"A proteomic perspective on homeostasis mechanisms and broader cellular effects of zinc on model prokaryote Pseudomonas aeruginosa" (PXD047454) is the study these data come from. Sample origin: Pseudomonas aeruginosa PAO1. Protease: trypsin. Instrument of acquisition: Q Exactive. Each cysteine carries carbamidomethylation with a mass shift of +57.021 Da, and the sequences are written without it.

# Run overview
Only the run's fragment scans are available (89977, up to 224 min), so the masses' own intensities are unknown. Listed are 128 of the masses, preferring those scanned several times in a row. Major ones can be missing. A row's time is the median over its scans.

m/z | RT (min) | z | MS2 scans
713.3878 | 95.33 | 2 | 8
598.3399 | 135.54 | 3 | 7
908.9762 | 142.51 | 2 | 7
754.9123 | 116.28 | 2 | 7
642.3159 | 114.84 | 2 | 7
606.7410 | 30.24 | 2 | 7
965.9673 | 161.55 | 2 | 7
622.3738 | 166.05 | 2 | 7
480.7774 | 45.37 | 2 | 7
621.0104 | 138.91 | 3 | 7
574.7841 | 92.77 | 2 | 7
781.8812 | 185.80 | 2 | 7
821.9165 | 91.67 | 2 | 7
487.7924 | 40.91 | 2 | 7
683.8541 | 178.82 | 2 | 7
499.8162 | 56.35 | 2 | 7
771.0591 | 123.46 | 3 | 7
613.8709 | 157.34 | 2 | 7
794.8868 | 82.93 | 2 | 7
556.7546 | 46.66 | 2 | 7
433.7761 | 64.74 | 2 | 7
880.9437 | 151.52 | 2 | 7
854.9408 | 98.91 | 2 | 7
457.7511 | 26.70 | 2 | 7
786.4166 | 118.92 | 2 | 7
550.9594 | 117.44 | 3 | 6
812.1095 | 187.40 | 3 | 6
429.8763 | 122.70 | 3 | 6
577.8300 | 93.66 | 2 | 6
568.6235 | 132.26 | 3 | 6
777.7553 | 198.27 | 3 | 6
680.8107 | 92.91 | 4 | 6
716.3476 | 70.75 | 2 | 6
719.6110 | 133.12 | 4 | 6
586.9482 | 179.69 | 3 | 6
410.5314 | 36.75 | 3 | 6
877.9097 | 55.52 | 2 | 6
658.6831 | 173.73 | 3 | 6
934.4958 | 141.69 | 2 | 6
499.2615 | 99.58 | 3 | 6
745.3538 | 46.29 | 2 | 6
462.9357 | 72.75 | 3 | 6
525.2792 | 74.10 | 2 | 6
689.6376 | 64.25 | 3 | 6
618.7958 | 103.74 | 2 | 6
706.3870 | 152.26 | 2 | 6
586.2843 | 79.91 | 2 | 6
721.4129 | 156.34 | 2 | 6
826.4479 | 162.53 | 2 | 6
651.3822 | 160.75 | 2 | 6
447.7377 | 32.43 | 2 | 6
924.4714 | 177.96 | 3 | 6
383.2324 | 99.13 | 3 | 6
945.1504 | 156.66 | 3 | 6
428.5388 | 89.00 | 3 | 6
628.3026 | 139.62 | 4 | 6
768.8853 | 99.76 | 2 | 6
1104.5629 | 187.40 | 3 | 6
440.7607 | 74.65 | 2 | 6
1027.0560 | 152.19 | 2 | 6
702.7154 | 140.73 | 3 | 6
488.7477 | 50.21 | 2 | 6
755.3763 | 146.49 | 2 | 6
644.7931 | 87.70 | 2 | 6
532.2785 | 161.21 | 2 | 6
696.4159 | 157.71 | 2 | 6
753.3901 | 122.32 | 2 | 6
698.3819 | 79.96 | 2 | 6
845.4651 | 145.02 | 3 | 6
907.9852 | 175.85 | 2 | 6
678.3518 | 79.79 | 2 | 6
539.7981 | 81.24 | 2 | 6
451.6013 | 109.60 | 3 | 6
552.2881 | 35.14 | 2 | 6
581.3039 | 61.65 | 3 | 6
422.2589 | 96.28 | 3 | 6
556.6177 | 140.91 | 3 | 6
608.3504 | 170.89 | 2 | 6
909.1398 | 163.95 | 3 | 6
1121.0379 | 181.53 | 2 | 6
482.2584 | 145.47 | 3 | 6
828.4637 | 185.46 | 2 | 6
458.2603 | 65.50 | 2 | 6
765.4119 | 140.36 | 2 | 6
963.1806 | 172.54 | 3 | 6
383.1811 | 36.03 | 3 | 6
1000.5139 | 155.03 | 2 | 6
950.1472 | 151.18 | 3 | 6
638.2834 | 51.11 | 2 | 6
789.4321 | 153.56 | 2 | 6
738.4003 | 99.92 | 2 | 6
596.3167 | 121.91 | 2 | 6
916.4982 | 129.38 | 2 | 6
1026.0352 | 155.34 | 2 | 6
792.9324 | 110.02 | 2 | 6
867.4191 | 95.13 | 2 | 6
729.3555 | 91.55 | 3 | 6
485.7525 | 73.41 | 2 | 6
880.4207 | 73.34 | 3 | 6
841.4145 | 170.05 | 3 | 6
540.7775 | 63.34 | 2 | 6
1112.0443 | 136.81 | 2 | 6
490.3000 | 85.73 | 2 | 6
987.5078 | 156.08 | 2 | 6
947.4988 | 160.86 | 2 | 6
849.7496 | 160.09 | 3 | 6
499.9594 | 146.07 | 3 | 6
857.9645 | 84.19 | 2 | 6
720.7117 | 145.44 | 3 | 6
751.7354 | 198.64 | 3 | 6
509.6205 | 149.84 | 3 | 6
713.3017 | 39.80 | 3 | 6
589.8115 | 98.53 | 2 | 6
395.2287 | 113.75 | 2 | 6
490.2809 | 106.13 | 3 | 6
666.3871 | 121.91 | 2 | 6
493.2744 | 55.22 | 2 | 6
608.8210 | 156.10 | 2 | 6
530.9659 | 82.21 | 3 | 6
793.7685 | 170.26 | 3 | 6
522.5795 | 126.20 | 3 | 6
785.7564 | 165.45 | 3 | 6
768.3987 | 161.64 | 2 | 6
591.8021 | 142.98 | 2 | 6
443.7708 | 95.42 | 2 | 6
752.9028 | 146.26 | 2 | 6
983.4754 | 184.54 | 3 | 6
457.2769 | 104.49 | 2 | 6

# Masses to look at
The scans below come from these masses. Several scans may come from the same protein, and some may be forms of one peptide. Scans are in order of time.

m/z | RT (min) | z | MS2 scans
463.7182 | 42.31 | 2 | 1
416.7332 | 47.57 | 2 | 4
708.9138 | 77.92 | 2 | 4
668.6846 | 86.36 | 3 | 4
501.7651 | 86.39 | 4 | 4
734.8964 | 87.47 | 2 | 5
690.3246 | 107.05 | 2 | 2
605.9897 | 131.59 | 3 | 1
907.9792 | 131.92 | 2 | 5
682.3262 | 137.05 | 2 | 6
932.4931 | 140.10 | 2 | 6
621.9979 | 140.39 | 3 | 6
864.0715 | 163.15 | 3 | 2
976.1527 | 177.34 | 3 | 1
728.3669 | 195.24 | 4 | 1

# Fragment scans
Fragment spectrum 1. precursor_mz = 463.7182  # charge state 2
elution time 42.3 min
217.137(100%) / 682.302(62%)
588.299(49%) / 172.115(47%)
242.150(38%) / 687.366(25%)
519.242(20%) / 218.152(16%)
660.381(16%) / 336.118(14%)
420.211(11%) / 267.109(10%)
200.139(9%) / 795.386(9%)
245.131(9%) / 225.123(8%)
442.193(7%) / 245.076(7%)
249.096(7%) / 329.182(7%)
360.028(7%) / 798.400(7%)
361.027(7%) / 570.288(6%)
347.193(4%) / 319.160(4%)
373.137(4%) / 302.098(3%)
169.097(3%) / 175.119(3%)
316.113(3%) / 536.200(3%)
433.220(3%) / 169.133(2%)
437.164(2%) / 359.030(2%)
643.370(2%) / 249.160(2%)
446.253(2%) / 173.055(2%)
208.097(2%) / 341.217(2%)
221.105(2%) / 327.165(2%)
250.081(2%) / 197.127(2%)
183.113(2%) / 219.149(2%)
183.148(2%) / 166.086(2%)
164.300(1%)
Proposed sequence: MIYGDEAK
Certainty: very high
Interpreted peaks: GD internal (173.055), y2-H2O (200.139), a2 (217.137), y2 (218.152), DE internal (245.076), b2 (245.131), GDE internal (302.098), DEA internal (316.113), y3-H2O (329.182), YGD internal (336.118), y3 (347.193), GDEA internal (373.137), y5 (519.242), y6 (682.302), y7 (795.386)

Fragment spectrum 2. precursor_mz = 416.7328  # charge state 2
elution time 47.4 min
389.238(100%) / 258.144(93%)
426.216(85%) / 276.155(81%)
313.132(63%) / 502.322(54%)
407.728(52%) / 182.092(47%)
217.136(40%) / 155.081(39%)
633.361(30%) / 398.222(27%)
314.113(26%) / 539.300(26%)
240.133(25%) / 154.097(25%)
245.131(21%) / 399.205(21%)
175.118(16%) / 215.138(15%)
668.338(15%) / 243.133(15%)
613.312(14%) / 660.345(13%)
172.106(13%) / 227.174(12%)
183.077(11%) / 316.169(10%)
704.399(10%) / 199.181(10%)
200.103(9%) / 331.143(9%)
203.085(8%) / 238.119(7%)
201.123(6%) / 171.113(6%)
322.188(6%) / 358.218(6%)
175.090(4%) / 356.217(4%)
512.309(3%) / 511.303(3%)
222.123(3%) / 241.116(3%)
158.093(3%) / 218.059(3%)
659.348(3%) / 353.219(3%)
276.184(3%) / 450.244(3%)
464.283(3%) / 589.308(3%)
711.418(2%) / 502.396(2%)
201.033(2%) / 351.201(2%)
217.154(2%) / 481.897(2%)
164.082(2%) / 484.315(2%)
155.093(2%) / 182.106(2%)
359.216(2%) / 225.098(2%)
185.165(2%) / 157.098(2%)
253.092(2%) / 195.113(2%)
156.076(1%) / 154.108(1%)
Proposed sequence: QAMIIEK
Certainty: very high
Interpreted peaks: a2 (172.106), AM-CO internal (175.090), b2-H2O (182.092), b2-NH3 (183.077), II-CO internal (199.181), b2 (200.103), AM internal (203.085), IE-CO internal (215.138), MI-CO internal (217.136), II internal (227.174), IE internal (243.133), MI internal (245.131), y2-H2O (258.144), y2 (276.155), b3-H2O (313.132), b3-NH3 (314.113), AMI internal (316.169), b3 (331.143), IIE internal (356.217), MII internal (358.218), y3 (389.238), precursor-H2O^2 (407.728), b4-H2O (426.216), y4-H2O (484.315), y4 (502.322), b5-H2O (539.300), y5 (633.361), b6-H2O (668.338), y6 (704.399)

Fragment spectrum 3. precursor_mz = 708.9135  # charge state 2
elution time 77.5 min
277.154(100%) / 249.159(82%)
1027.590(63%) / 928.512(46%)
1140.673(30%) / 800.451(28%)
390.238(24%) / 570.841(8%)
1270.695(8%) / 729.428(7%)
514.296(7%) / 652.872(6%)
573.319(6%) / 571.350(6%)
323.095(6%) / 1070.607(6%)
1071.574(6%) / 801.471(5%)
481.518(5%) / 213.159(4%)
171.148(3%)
Proposed sequence: LYIVQARPETVK
Certainty: very high
Interpreted peaks: IV internal (213.159), a2 (249.159), b2 (277.154), b3 (390.238), y9^2 (514.296), y10^2 (570.841), y5 (573.319), y6 (729.428), y7 (800.451), y8 (928.512), y9 (1027.590), b9 (1070.607), y10 (1140.673), b11 (1270.695)

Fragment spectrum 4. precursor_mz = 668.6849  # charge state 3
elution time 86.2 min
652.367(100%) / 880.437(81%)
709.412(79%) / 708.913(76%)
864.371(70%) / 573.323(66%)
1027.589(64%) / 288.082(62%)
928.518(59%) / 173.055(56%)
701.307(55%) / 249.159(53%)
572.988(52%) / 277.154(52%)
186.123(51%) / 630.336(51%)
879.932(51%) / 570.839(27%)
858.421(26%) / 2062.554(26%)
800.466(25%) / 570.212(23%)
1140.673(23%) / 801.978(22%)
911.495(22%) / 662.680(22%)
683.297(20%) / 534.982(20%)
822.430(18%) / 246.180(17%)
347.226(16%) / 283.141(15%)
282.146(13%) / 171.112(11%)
Relative to scan 3, the neutral mass is about 587.22 Da heavier. Shared peaks include scan 3's y5, y7, y8, y9, y10 and y10^2. Shifted by that mass: scan 3's b2 to 864.371 (b8 here).
Proposed sequence: DGDDGKLYIVQARPETVK
Certainty: very high
Interpreted peaks: b2 (173.055), GK internal (186.123), y2 (246.180), LY-CO internal (249.159), LY internal (277.154), b3 (288.082), y3 (347.226), b6-H2O (570.212), y10^2 (570.839), y15^3 (572.988), y5 (573.323), y17^3 (630.336), y11^2 (652.367), precursor-H2O^3 (662.680), b7-H2O (683.297), b7 (701.307), y12^2 (708.913), y12^2 iso1 (709.412), y7 (800.466), b8 (864.371), b16^2 (879.932), b16^2 iso1 (880.437), y8-NH3 (911.495), y8 (928.518), y9 (1027.589), y10 (1140.673)

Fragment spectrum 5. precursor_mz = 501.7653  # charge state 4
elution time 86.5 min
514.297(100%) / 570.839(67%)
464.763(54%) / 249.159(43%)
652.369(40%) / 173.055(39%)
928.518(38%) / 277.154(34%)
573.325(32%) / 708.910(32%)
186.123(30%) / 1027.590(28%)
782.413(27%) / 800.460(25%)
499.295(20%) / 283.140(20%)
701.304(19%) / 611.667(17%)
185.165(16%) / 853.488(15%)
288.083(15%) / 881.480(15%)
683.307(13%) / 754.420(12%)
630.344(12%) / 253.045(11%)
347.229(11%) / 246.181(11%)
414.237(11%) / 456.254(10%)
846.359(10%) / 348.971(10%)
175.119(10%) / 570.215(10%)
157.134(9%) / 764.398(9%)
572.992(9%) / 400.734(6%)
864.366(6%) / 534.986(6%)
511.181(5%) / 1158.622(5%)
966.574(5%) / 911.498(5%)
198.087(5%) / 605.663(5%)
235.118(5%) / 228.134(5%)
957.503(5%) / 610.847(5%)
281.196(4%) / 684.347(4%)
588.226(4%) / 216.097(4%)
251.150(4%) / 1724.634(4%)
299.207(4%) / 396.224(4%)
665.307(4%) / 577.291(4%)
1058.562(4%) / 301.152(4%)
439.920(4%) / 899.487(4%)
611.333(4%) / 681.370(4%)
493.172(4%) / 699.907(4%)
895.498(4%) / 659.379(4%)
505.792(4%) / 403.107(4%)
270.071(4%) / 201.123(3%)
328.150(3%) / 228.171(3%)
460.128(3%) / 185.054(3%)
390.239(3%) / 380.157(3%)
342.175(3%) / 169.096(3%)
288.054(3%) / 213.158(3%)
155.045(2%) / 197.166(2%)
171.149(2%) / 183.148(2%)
The same neutral mass as scan 4, at another charge and at about the same time. Recurring here: that scan's y7, y8, y9, y10^2, y11^2, y12^2, y15^3 and y17^3.
Proposed sequence: DGDDGKLYIVQARPETVK
Certainty: very high
Interpreted peaks: b2-H2O (155.045), b2 (173.055), IV-CO internal (185.165), GK internal (186.123), TV internal (201.123), IV internal (213.158), VQ internal (228.134), y2-H2O (228.171), y2 (246.181), LY-CO internal (249.159), b3-H2O (270.071), LY internal (277.154), b3 (288.083), GKL internal (299.207), DGK internal (301.152), PET internal (328.150), y3 (347.229), LYI internal (390.239), y7^2 (400.734), b4 (403.107), DGKL internal (414.237), y8-NH3^2 (456.254), b5 (460.128), y8^2 (464.763), y9^2 (514.297), b6-H2O (570.215), y10^2 (570.839), y15^3 (572.992), y5 (573.325), b6 (588.226), y16^3 (611.333), y17^3 (630.344), y11^2 (652.369), y12-H2O^2 (699.907), b7 (701.304), y12^2 (708.910), y7 (800.460), b8-H2O (846.359), b8 (864.366), y8-NH3 (911.498), y8 (928.518), y9 (1027.590)

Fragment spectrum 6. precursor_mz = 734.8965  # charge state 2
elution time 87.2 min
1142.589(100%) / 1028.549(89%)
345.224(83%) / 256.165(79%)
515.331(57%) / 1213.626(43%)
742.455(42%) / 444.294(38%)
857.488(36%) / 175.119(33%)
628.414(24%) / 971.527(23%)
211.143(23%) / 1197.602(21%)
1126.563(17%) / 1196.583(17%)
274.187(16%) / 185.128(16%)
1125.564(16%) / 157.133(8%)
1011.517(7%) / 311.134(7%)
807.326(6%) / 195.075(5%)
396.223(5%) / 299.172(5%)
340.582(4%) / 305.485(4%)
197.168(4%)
Proposed sequence: AALANGNDNLAVAVR
Certainty: very high
Interpreted peaks: AL-CO internal (157.133), y1 (175.119), AL internal (185.128), b3 (256.165), y2 (274.187), LAN internal (299.172), y3 (345.224), y4 (444.294), y5 (515.331), y6 (628.414), y7 (742.455), y8 (857.488), y9 (971.527), y10-NH3 (1011.517), y10 (1028.549), y11-NH3 (1125.564), y11-NH3 iso1 (1126.563), y11 (1142.589), y12 (1213.626)

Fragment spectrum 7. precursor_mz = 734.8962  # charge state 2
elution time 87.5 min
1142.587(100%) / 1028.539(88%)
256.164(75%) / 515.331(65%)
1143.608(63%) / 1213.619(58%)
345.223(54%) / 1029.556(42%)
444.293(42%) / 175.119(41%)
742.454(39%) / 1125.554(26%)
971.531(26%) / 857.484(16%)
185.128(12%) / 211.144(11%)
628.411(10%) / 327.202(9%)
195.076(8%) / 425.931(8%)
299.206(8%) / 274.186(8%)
Same precursor as scan 6 and at about the same time. Recurring here: that scan's y5, y6, y7, y8, y9, y10, y11 and y12.
Proposed sequence: AALANGNDNLAVAVR
Certainty: very high
Interpreted peaks: y1 (175.119), AL internal (185.128), b3 (256.164), y2 (274.186), a4 (299.206), b4 (327.202), y3 (345.223), y4 (444.293), y5 (515.331), y6 (628.411), y7 (742.454), y8 (857.484), y9 (971.531), y10 (1028.539), y11-NH3 (1125.554), y11 (1142.587), y12 (1213.619)

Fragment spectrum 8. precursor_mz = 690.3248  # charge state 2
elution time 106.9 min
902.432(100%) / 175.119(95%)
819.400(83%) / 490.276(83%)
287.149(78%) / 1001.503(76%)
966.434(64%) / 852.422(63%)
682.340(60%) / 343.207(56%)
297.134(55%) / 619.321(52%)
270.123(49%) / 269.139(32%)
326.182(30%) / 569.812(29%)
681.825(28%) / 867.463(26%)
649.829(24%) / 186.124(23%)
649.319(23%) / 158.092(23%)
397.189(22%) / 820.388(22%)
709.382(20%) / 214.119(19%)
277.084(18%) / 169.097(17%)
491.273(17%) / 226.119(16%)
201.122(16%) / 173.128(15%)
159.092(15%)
Proposed sequence: QWVM[Oxidation]EAEFPAR
Certainty: very high
Interpreted peaks: y1-NH3 (158.092), immonium W (159.092), PA internal (169.097), y1 (175.119), M[Oxidation]E internal (277.084), a2 (287.149), b2-H2O (297.134), y3-NH3 (326.182), y3 (343.207), b3-NH3 (397.189), y4 (490.276), y5 (619.321), y7 (819.400), y8-CH4SO (902.432), y8 (966.434), y9-CH4SO (1001.503)

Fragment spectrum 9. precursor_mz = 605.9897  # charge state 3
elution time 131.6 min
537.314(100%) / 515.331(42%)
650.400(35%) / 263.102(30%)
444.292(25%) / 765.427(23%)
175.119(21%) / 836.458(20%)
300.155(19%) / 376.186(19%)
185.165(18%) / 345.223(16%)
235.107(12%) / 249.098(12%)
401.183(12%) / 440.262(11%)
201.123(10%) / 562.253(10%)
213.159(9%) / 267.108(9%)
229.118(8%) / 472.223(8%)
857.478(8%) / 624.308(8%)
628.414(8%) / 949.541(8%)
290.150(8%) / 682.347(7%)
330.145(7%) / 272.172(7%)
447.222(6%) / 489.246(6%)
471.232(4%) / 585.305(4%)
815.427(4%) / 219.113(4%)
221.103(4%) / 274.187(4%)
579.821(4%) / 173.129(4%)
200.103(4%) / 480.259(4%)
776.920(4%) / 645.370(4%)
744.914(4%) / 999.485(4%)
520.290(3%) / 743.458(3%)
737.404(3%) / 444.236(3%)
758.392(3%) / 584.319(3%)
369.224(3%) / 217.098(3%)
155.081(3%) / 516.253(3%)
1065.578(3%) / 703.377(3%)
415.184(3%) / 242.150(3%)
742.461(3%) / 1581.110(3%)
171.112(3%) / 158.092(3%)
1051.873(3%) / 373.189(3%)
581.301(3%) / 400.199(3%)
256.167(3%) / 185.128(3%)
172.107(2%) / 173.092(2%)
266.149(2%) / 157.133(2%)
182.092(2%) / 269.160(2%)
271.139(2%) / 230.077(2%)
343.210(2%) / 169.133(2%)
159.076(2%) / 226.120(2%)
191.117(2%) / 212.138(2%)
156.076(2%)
Proposed sequence: QAFAALANGNDNLAVAVR isolated at M+1
Certainty: very high
Interpreted peaks: y1-NH3 (158.092), a2 (172.107), y1 (175.119), b2-H2O (182.092), b2 (200.103), AVA internal (242.150), AAL internal (256.167), y2 (274.187), AFA internal (290.150), b3-NH3 (330.145), y3 (345.223), b4-H2O (400.199), b4-NH3 (401.183), y4 (444.292), b5-H2O (471.232), b5-NH3 (472.223), b5 (489.246), y5 (515.331), b6-H2O (584.319), b6-NH3 (585.305), y6 (628.414), y7 (742.461), y7 iso1 (743.458), y8 (857.478)

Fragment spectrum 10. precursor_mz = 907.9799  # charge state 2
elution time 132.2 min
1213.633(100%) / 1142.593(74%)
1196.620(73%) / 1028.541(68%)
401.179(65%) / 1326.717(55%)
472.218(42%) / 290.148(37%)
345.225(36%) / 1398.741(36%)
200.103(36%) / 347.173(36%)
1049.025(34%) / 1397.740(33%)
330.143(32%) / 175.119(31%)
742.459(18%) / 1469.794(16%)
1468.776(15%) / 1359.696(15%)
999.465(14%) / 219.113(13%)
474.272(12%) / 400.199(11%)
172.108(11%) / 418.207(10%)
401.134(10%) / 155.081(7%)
Against scan 6, this peptide measures about 346.17 Da heavier. The peaks in common include scan 6's y1, y3, y7, y10, y11 and y12.
Proposed sequence: QAFAALANGNDNLAVAVR
Certainty: very high
Interpreted peaks: a2 (172.108), y1 (175.119), b2 (200.103), AF internal (219.113), AFA internal (290.148), b3-NH3 (330.143), y3 (345.225), b3 (347.173), b4-H2O (400.199), b4-NH3 (401.179), b4 (418.207), b5-NH3 (472.218), y7 (742.459), y10 (1028.541), y11 (1142.593), y12-NH3 (1196.620), y12 (1213.633), y13 (1326.717), y14 (1397.740), y14 iso1 (1398.741), y15 (1468.776)

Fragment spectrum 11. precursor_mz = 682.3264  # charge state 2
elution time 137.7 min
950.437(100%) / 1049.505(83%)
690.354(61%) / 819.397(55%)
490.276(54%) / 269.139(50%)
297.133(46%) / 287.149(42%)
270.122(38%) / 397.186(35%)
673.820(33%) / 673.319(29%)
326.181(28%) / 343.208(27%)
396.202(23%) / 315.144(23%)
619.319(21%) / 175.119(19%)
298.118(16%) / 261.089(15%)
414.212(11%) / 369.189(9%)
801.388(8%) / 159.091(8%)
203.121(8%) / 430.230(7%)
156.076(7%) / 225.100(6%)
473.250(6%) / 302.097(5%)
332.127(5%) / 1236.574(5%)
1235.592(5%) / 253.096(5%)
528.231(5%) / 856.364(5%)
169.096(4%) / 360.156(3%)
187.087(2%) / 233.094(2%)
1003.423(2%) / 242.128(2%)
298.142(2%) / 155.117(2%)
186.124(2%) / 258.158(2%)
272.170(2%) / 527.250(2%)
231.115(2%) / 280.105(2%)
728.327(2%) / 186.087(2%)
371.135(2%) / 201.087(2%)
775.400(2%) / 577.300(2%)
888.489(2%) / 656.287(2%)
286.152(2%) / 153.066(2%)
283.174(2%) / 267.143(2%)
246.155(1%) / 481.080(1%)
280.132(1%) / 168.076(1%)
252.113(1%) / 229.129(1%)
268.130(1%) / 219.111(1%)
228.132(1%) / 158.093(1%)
Against scan 8, the neutral mass is about 16.00 Da lighter. The peaks in common include scan 8's y1, y3, y4, y5 and y7. Moved by the same mass: that scan's y8 to 950.437.
Proposed sequence: QWVMEAEFPAR
Certainty: very high
Interpreted peaks: y1-NH3 (158.093), immonium W (159.091), PA internal (169.096), y1 (175.119), EA internal (201.087), VM-CO internal (203.121), y2-NH3 (229.129), VM internal (231.115), ME-CO internal (233.094), y2 (246.155), WV-CO internal (258.158), ME internal (261.089), WV internal (286.152), a2 (287.149), b2-H2O (297.133), b2-NH3 (298.118), b2 (315.144), y3-NH3 (326.181), MEA internal (332.127), y3 (343.208), VME internal (360.156), b3-H2O (396.202), b3-NH3 (397.186), b3 (414.212), y4-NH3 (473.250), y4 (490.276), b4-NH3 (528.231), y5 (619.319), b5-H2O (656.287), precursor-H2O^2 (673.319), precursor-H2O^2 iso1 (673.820), y6 (690.354), y7-H2O (801.388), y7 (819.397), b7-H2O (856.364), y8 (950.437), b8-H2O (1003.423), y9 (1049.505), y10 (1235.592)

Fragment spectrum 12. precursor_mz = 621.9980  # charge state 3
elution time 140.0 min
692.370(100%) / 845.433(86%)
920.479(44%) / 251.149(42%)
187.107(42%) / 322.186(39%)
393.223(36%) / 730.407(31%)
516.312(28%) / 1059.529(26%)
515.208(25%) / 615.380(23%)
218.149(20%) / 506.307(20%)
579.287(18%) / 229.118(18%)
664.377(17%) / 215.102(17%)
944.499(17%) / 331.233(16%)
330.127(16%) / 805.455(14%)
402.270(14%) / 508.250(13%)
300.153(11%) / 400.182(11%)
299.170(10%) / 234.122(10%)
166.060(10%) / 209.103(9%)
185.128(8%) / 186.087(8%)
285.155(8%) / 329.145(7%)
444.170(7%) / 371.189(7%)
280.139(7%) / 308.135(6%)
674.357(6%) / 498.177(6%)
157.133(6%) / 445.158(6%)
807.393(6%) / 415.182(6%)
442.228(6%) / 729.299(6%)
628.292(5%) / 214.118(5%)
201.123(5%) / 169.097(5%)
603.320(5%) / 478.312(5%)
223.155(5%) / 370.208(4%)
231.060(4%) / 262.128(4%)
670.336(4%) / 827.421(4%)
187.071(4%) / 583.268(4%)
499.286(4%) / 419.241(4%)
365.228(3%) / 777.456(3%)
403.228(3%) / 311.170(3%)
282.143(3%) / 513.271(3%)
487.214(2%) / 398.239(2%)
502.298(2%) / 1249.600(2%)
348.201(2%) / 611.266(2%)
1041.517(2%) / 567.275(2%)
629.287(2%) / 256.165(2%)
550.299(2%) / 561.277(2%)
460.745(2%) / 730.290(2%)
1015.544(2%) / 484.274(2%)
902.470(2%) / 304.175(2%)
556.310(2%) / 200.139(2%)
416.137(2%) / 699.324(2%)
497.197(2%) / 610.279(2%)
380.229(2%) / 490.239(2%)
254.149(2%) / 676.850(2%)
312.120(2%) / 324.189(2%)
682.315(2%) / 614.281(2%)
Proposed sequence: IHAALDALDVDDVNALAK
Certainty: very high
Interpreted peaks: AL-CO internal (157.133), AL internal (185.128), NA internal (186.087), DA internal (187.071), DV-CO internal (187.107), y2-H2O (200.139), y2-NH3 (201.123), HA internal (209.103), VN internal (214.118), DV internal (215.102), y2 (218.149), a2 (223.155), LD internal (229.118), DD internal (231.060), b2 (251.149), AAL internal (256.165), HAA internal (280.139), VNA internal (285.155), NAL internal (299.170), ALD internal (300.153), b3-H2O (304.175), b6^2 (311.170), b3 (322.186), DVN internal (329.145), DVD internal (330.127), y3 (331.233), a4 (365.228), NALA internal (370.208), AALD internal (371.189), b4 (393.223), VNAL internal (398.239), DVNA internal (400.182), y4 (402.270), b8^2 (403.228), DALD internal (415.182), DDVN internal (444.170), DVDD internal (445.158), b9^2 (460.745), a5 (478.312), y5-NH3 (499.286), b5 (506.307), y5 (516.312), b6-H2O (603.320), y6 (615.380), a7 (664.377), b7-H2O (674.357), b7 (692.370), y7 (730.407), a8 (777.456), b8 (805.455), y8-H2O (827.421), y8 (845.433), b9-H2O (902.470), b9 (920.479), y9 (944.499), y10-H2O (1041.517), y10 (1059.529), b12 (1249.600)

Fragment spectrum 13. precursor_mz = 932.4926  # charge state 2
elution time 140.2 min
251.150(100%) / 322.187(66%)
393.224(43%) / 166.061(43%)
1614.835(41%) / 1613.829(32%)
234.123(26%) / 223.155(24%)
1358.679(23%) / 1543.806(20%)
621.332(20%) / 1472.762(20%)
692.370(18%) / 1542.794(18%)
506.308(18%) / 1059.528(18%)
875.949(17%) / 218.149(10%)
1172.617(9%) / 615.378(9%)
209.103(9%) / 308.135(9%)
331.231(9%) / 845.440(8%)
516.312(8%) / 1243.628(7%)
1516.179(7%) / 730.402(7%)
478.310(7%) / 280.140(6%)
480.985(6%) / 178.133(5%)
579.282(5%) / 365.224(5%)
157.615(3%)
Same neutral mass as scan 12, at another charge and at about the same time. The peaks in common include that scan's b7, y2, y3, y5, y6, y7, y8 and y10.
Proposed sequence: IHAALDALDVDDVNALAK
Certainty: very high
Interpreted peaks: HA internal (209.103), y2 (218.149), a2 (223.155), b2 (251.150), HAA internal (280.140), b3 (322.187), y3 (331.231), b4 (393.224), a5 (478.310), b5 (506.308), y5 (516.312), y6 (615.378), b6 (621.332), b7 (692.370), y7 (730.402), y8 (845.440), y17^2 (875.949), y10 (1059.528), y11 (1172.617), y13 (1358.679), y15 (1542.794), y15 iso1 (1543.806), y16 (1613.829), y16 iso1 (1614.835)

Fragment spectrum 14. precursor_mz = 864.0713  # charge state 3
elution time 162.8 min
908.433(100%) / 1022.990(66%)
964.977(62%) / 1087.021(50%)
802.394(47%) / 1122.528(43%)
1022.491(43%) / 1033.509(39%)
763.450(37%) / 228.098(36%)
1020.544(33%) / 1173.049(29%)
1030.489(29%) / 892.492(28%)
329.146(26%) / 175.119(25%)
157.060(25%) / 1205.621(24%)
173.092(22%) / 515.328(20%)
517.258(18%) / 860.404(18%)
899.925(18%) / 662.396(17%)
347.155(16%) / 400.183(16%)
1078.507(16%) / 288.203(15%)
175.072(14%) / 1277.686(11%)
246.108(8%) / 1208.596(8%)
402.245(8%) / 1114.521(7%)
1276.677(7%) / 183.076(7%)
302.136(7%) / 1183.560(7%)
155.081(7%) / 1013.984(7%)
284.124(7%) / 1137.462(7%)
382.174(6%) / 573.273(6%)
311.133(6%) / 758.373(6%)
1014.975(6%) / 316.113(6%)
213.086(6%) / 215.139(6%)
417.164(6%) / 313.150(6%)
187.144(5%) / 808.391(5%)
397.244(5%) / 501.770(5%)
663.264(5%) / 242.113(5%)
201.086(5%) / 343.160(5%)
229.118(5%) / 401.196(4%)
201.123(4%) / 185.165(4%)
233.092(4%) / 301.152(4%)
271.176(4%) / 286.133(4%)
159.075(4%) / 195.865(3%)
Proposed sequence: SSATAEDLPDASFAGQQETFLNIR and a sodium ion in place of a proton (+21.982 Da), position not fixed by the fragments
Certainty: high
Interpreted peaks: AT-H2O internal (155.081), b2-H2O (157.060), SA internal (159.075), AT internal (173.092), b2 (175.072), y1 (175.119), AE-H2O internal (183.076), AE internal (201.086), DL-CO internal (201.123), b3-H2O (228.098), DL internal (229.118), b3 (246.108), y2-NH3 (271.176), TAE-H2O internal (284.124), y2 (288.203), TAE internal (302.136), AED internal (316.113), b4-H2O (329.146), b4 (347.155), b5-H2O (400.183), y3 (402.245), TAED internal (417.164), y8-H2O^2 (501.770), y4 (515.328), y5 (662.396), y6 (763.450), y7 (892.492), y16-NH3^2 (899.925), y16^2 (908.433), y17^2 (964.977), y18-NH3^2 (1013.984), y8 (1020.544), y18^2 (1022.491), y18^2 iso1 (1022.990), y19-NH3^2 (1078.507), y19^2 (1087.021), y20^2 (1122.528), y21^2 (1173.049), y10 (1205.621)

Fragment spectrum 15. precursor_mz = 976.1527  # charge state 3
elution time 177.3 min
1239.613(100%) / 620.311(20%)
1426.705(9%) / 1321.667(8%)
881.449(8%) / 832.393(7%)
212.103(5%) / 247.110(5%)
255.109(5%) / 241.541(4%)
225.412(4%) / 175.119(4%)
Proposed sequence: NASLGEM[Oxidation]ISNLAGAGVSVPGGFATTAQAYR
Certainty: low
Interpreted peaks: y1 (175.119), PGG internal (212.103), b3-H2O (255.109), y12^2 (620.311), b8 (832.393), y8 (881.449), y12 (1239.613), y13-NH3 (1321.667)

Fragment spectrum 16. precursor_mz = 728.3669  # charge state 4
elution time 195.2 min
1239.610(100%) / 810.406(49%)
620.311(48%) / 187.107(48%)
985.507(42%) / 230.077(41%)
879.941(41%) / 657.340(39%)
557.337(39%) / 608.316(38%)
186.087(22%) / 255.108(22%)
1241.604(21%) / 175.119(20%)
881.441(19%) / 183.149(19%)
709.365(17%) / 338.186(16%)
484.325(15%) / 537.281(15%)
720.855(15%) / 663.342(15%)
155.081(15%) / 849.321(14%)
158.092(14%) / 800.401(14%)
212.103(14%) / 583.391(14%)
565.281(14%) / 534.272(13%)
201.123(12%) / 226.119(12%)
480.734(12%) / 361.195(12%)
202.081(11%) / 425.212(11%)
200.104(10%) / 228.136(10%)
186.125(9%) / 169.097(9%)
Proposed sequence: NASLGEMISNLAGAGVSVPGGFATTAQAYR
Certainty: high
Interpreted peaks: PG internal (155.081), a2 (158.092), VS-H2O internal (169.097), y1 (175.119), b2 (186.087), VS internal (187.107), AQ internal (200.104), SL internal (201.123), SN internal (202.081), PGG internal (212.103), NL internal (228.136), b3-H2O (255.108), y2 (338.186), b5-H2O (425.212), y10-H2O^2 (534.272), y4 (537.281), y5 (608.316), y12^2 (620.311), y6 (709.365), y7 (810.406), y8 (881.441), y12 (1239.610), b13-NH3 (1241.604)

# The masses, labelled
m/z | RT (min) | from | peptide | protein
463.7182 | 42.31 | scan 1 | MIYGDEAK | ppsA
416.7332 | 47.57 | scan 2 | QAMIIEK | ppsA
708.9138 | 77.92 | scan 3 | LYIVQARPETVK | ppsA
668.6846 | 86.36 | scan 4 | DGDDGKLYIVQARPETVK | ppsA
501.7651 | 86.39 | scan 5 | DGDDGKLYIVQARPETVK | ppsA
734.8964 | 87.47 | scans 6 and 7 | AALANGNDNLAVAVR | ppsA
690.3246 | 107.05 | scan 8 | QWVM[Oxidation]EAEFPAR | ppsA
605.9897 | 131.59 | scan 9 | QAFAALANGNDNLAVAVR isolated at M+1 | ppsA
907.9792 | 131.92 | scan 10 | QAFAALANGNDNLAVAVR | ppsA
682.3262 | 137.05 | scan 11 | QWVMEAEFPAR | ppsA
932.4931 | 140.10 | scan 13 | IHAALDALDVDDVNALAK | ppsA
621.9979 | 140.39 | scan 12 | IHAALDALDVDDVNALAK | ppsA
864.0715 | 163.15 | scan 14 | SSATAEDLPDASFAGQQETFLNIR, carrying a sodium ion in place of a proton (+21.982 Da) at an undetermined site | ppsA
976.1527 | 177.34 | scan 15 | NASLGEM[Oxidation]ISNLAGAGVSVPGGFATTAQAYR (uncertain) | ppsA, if the peptide is right
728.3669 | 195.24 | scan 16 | NASLGEMISNLAGAGVSVPGGFATTAQAYR | ppsA

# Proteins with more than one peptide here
- Scans 1, 2, 3, 4, 5, 6, 7, 8, 9, 10, 11, 12, 13, 14 and 16: 10 peptides of Phosphoenolpyruvate synthase (ppsA, Q02KR1). These scans cover residues 23-52, 64-81, 88-98, 105-146, 262-269, 300-306 and 319-336 of its 791 residues. Scan 15 may belong here too.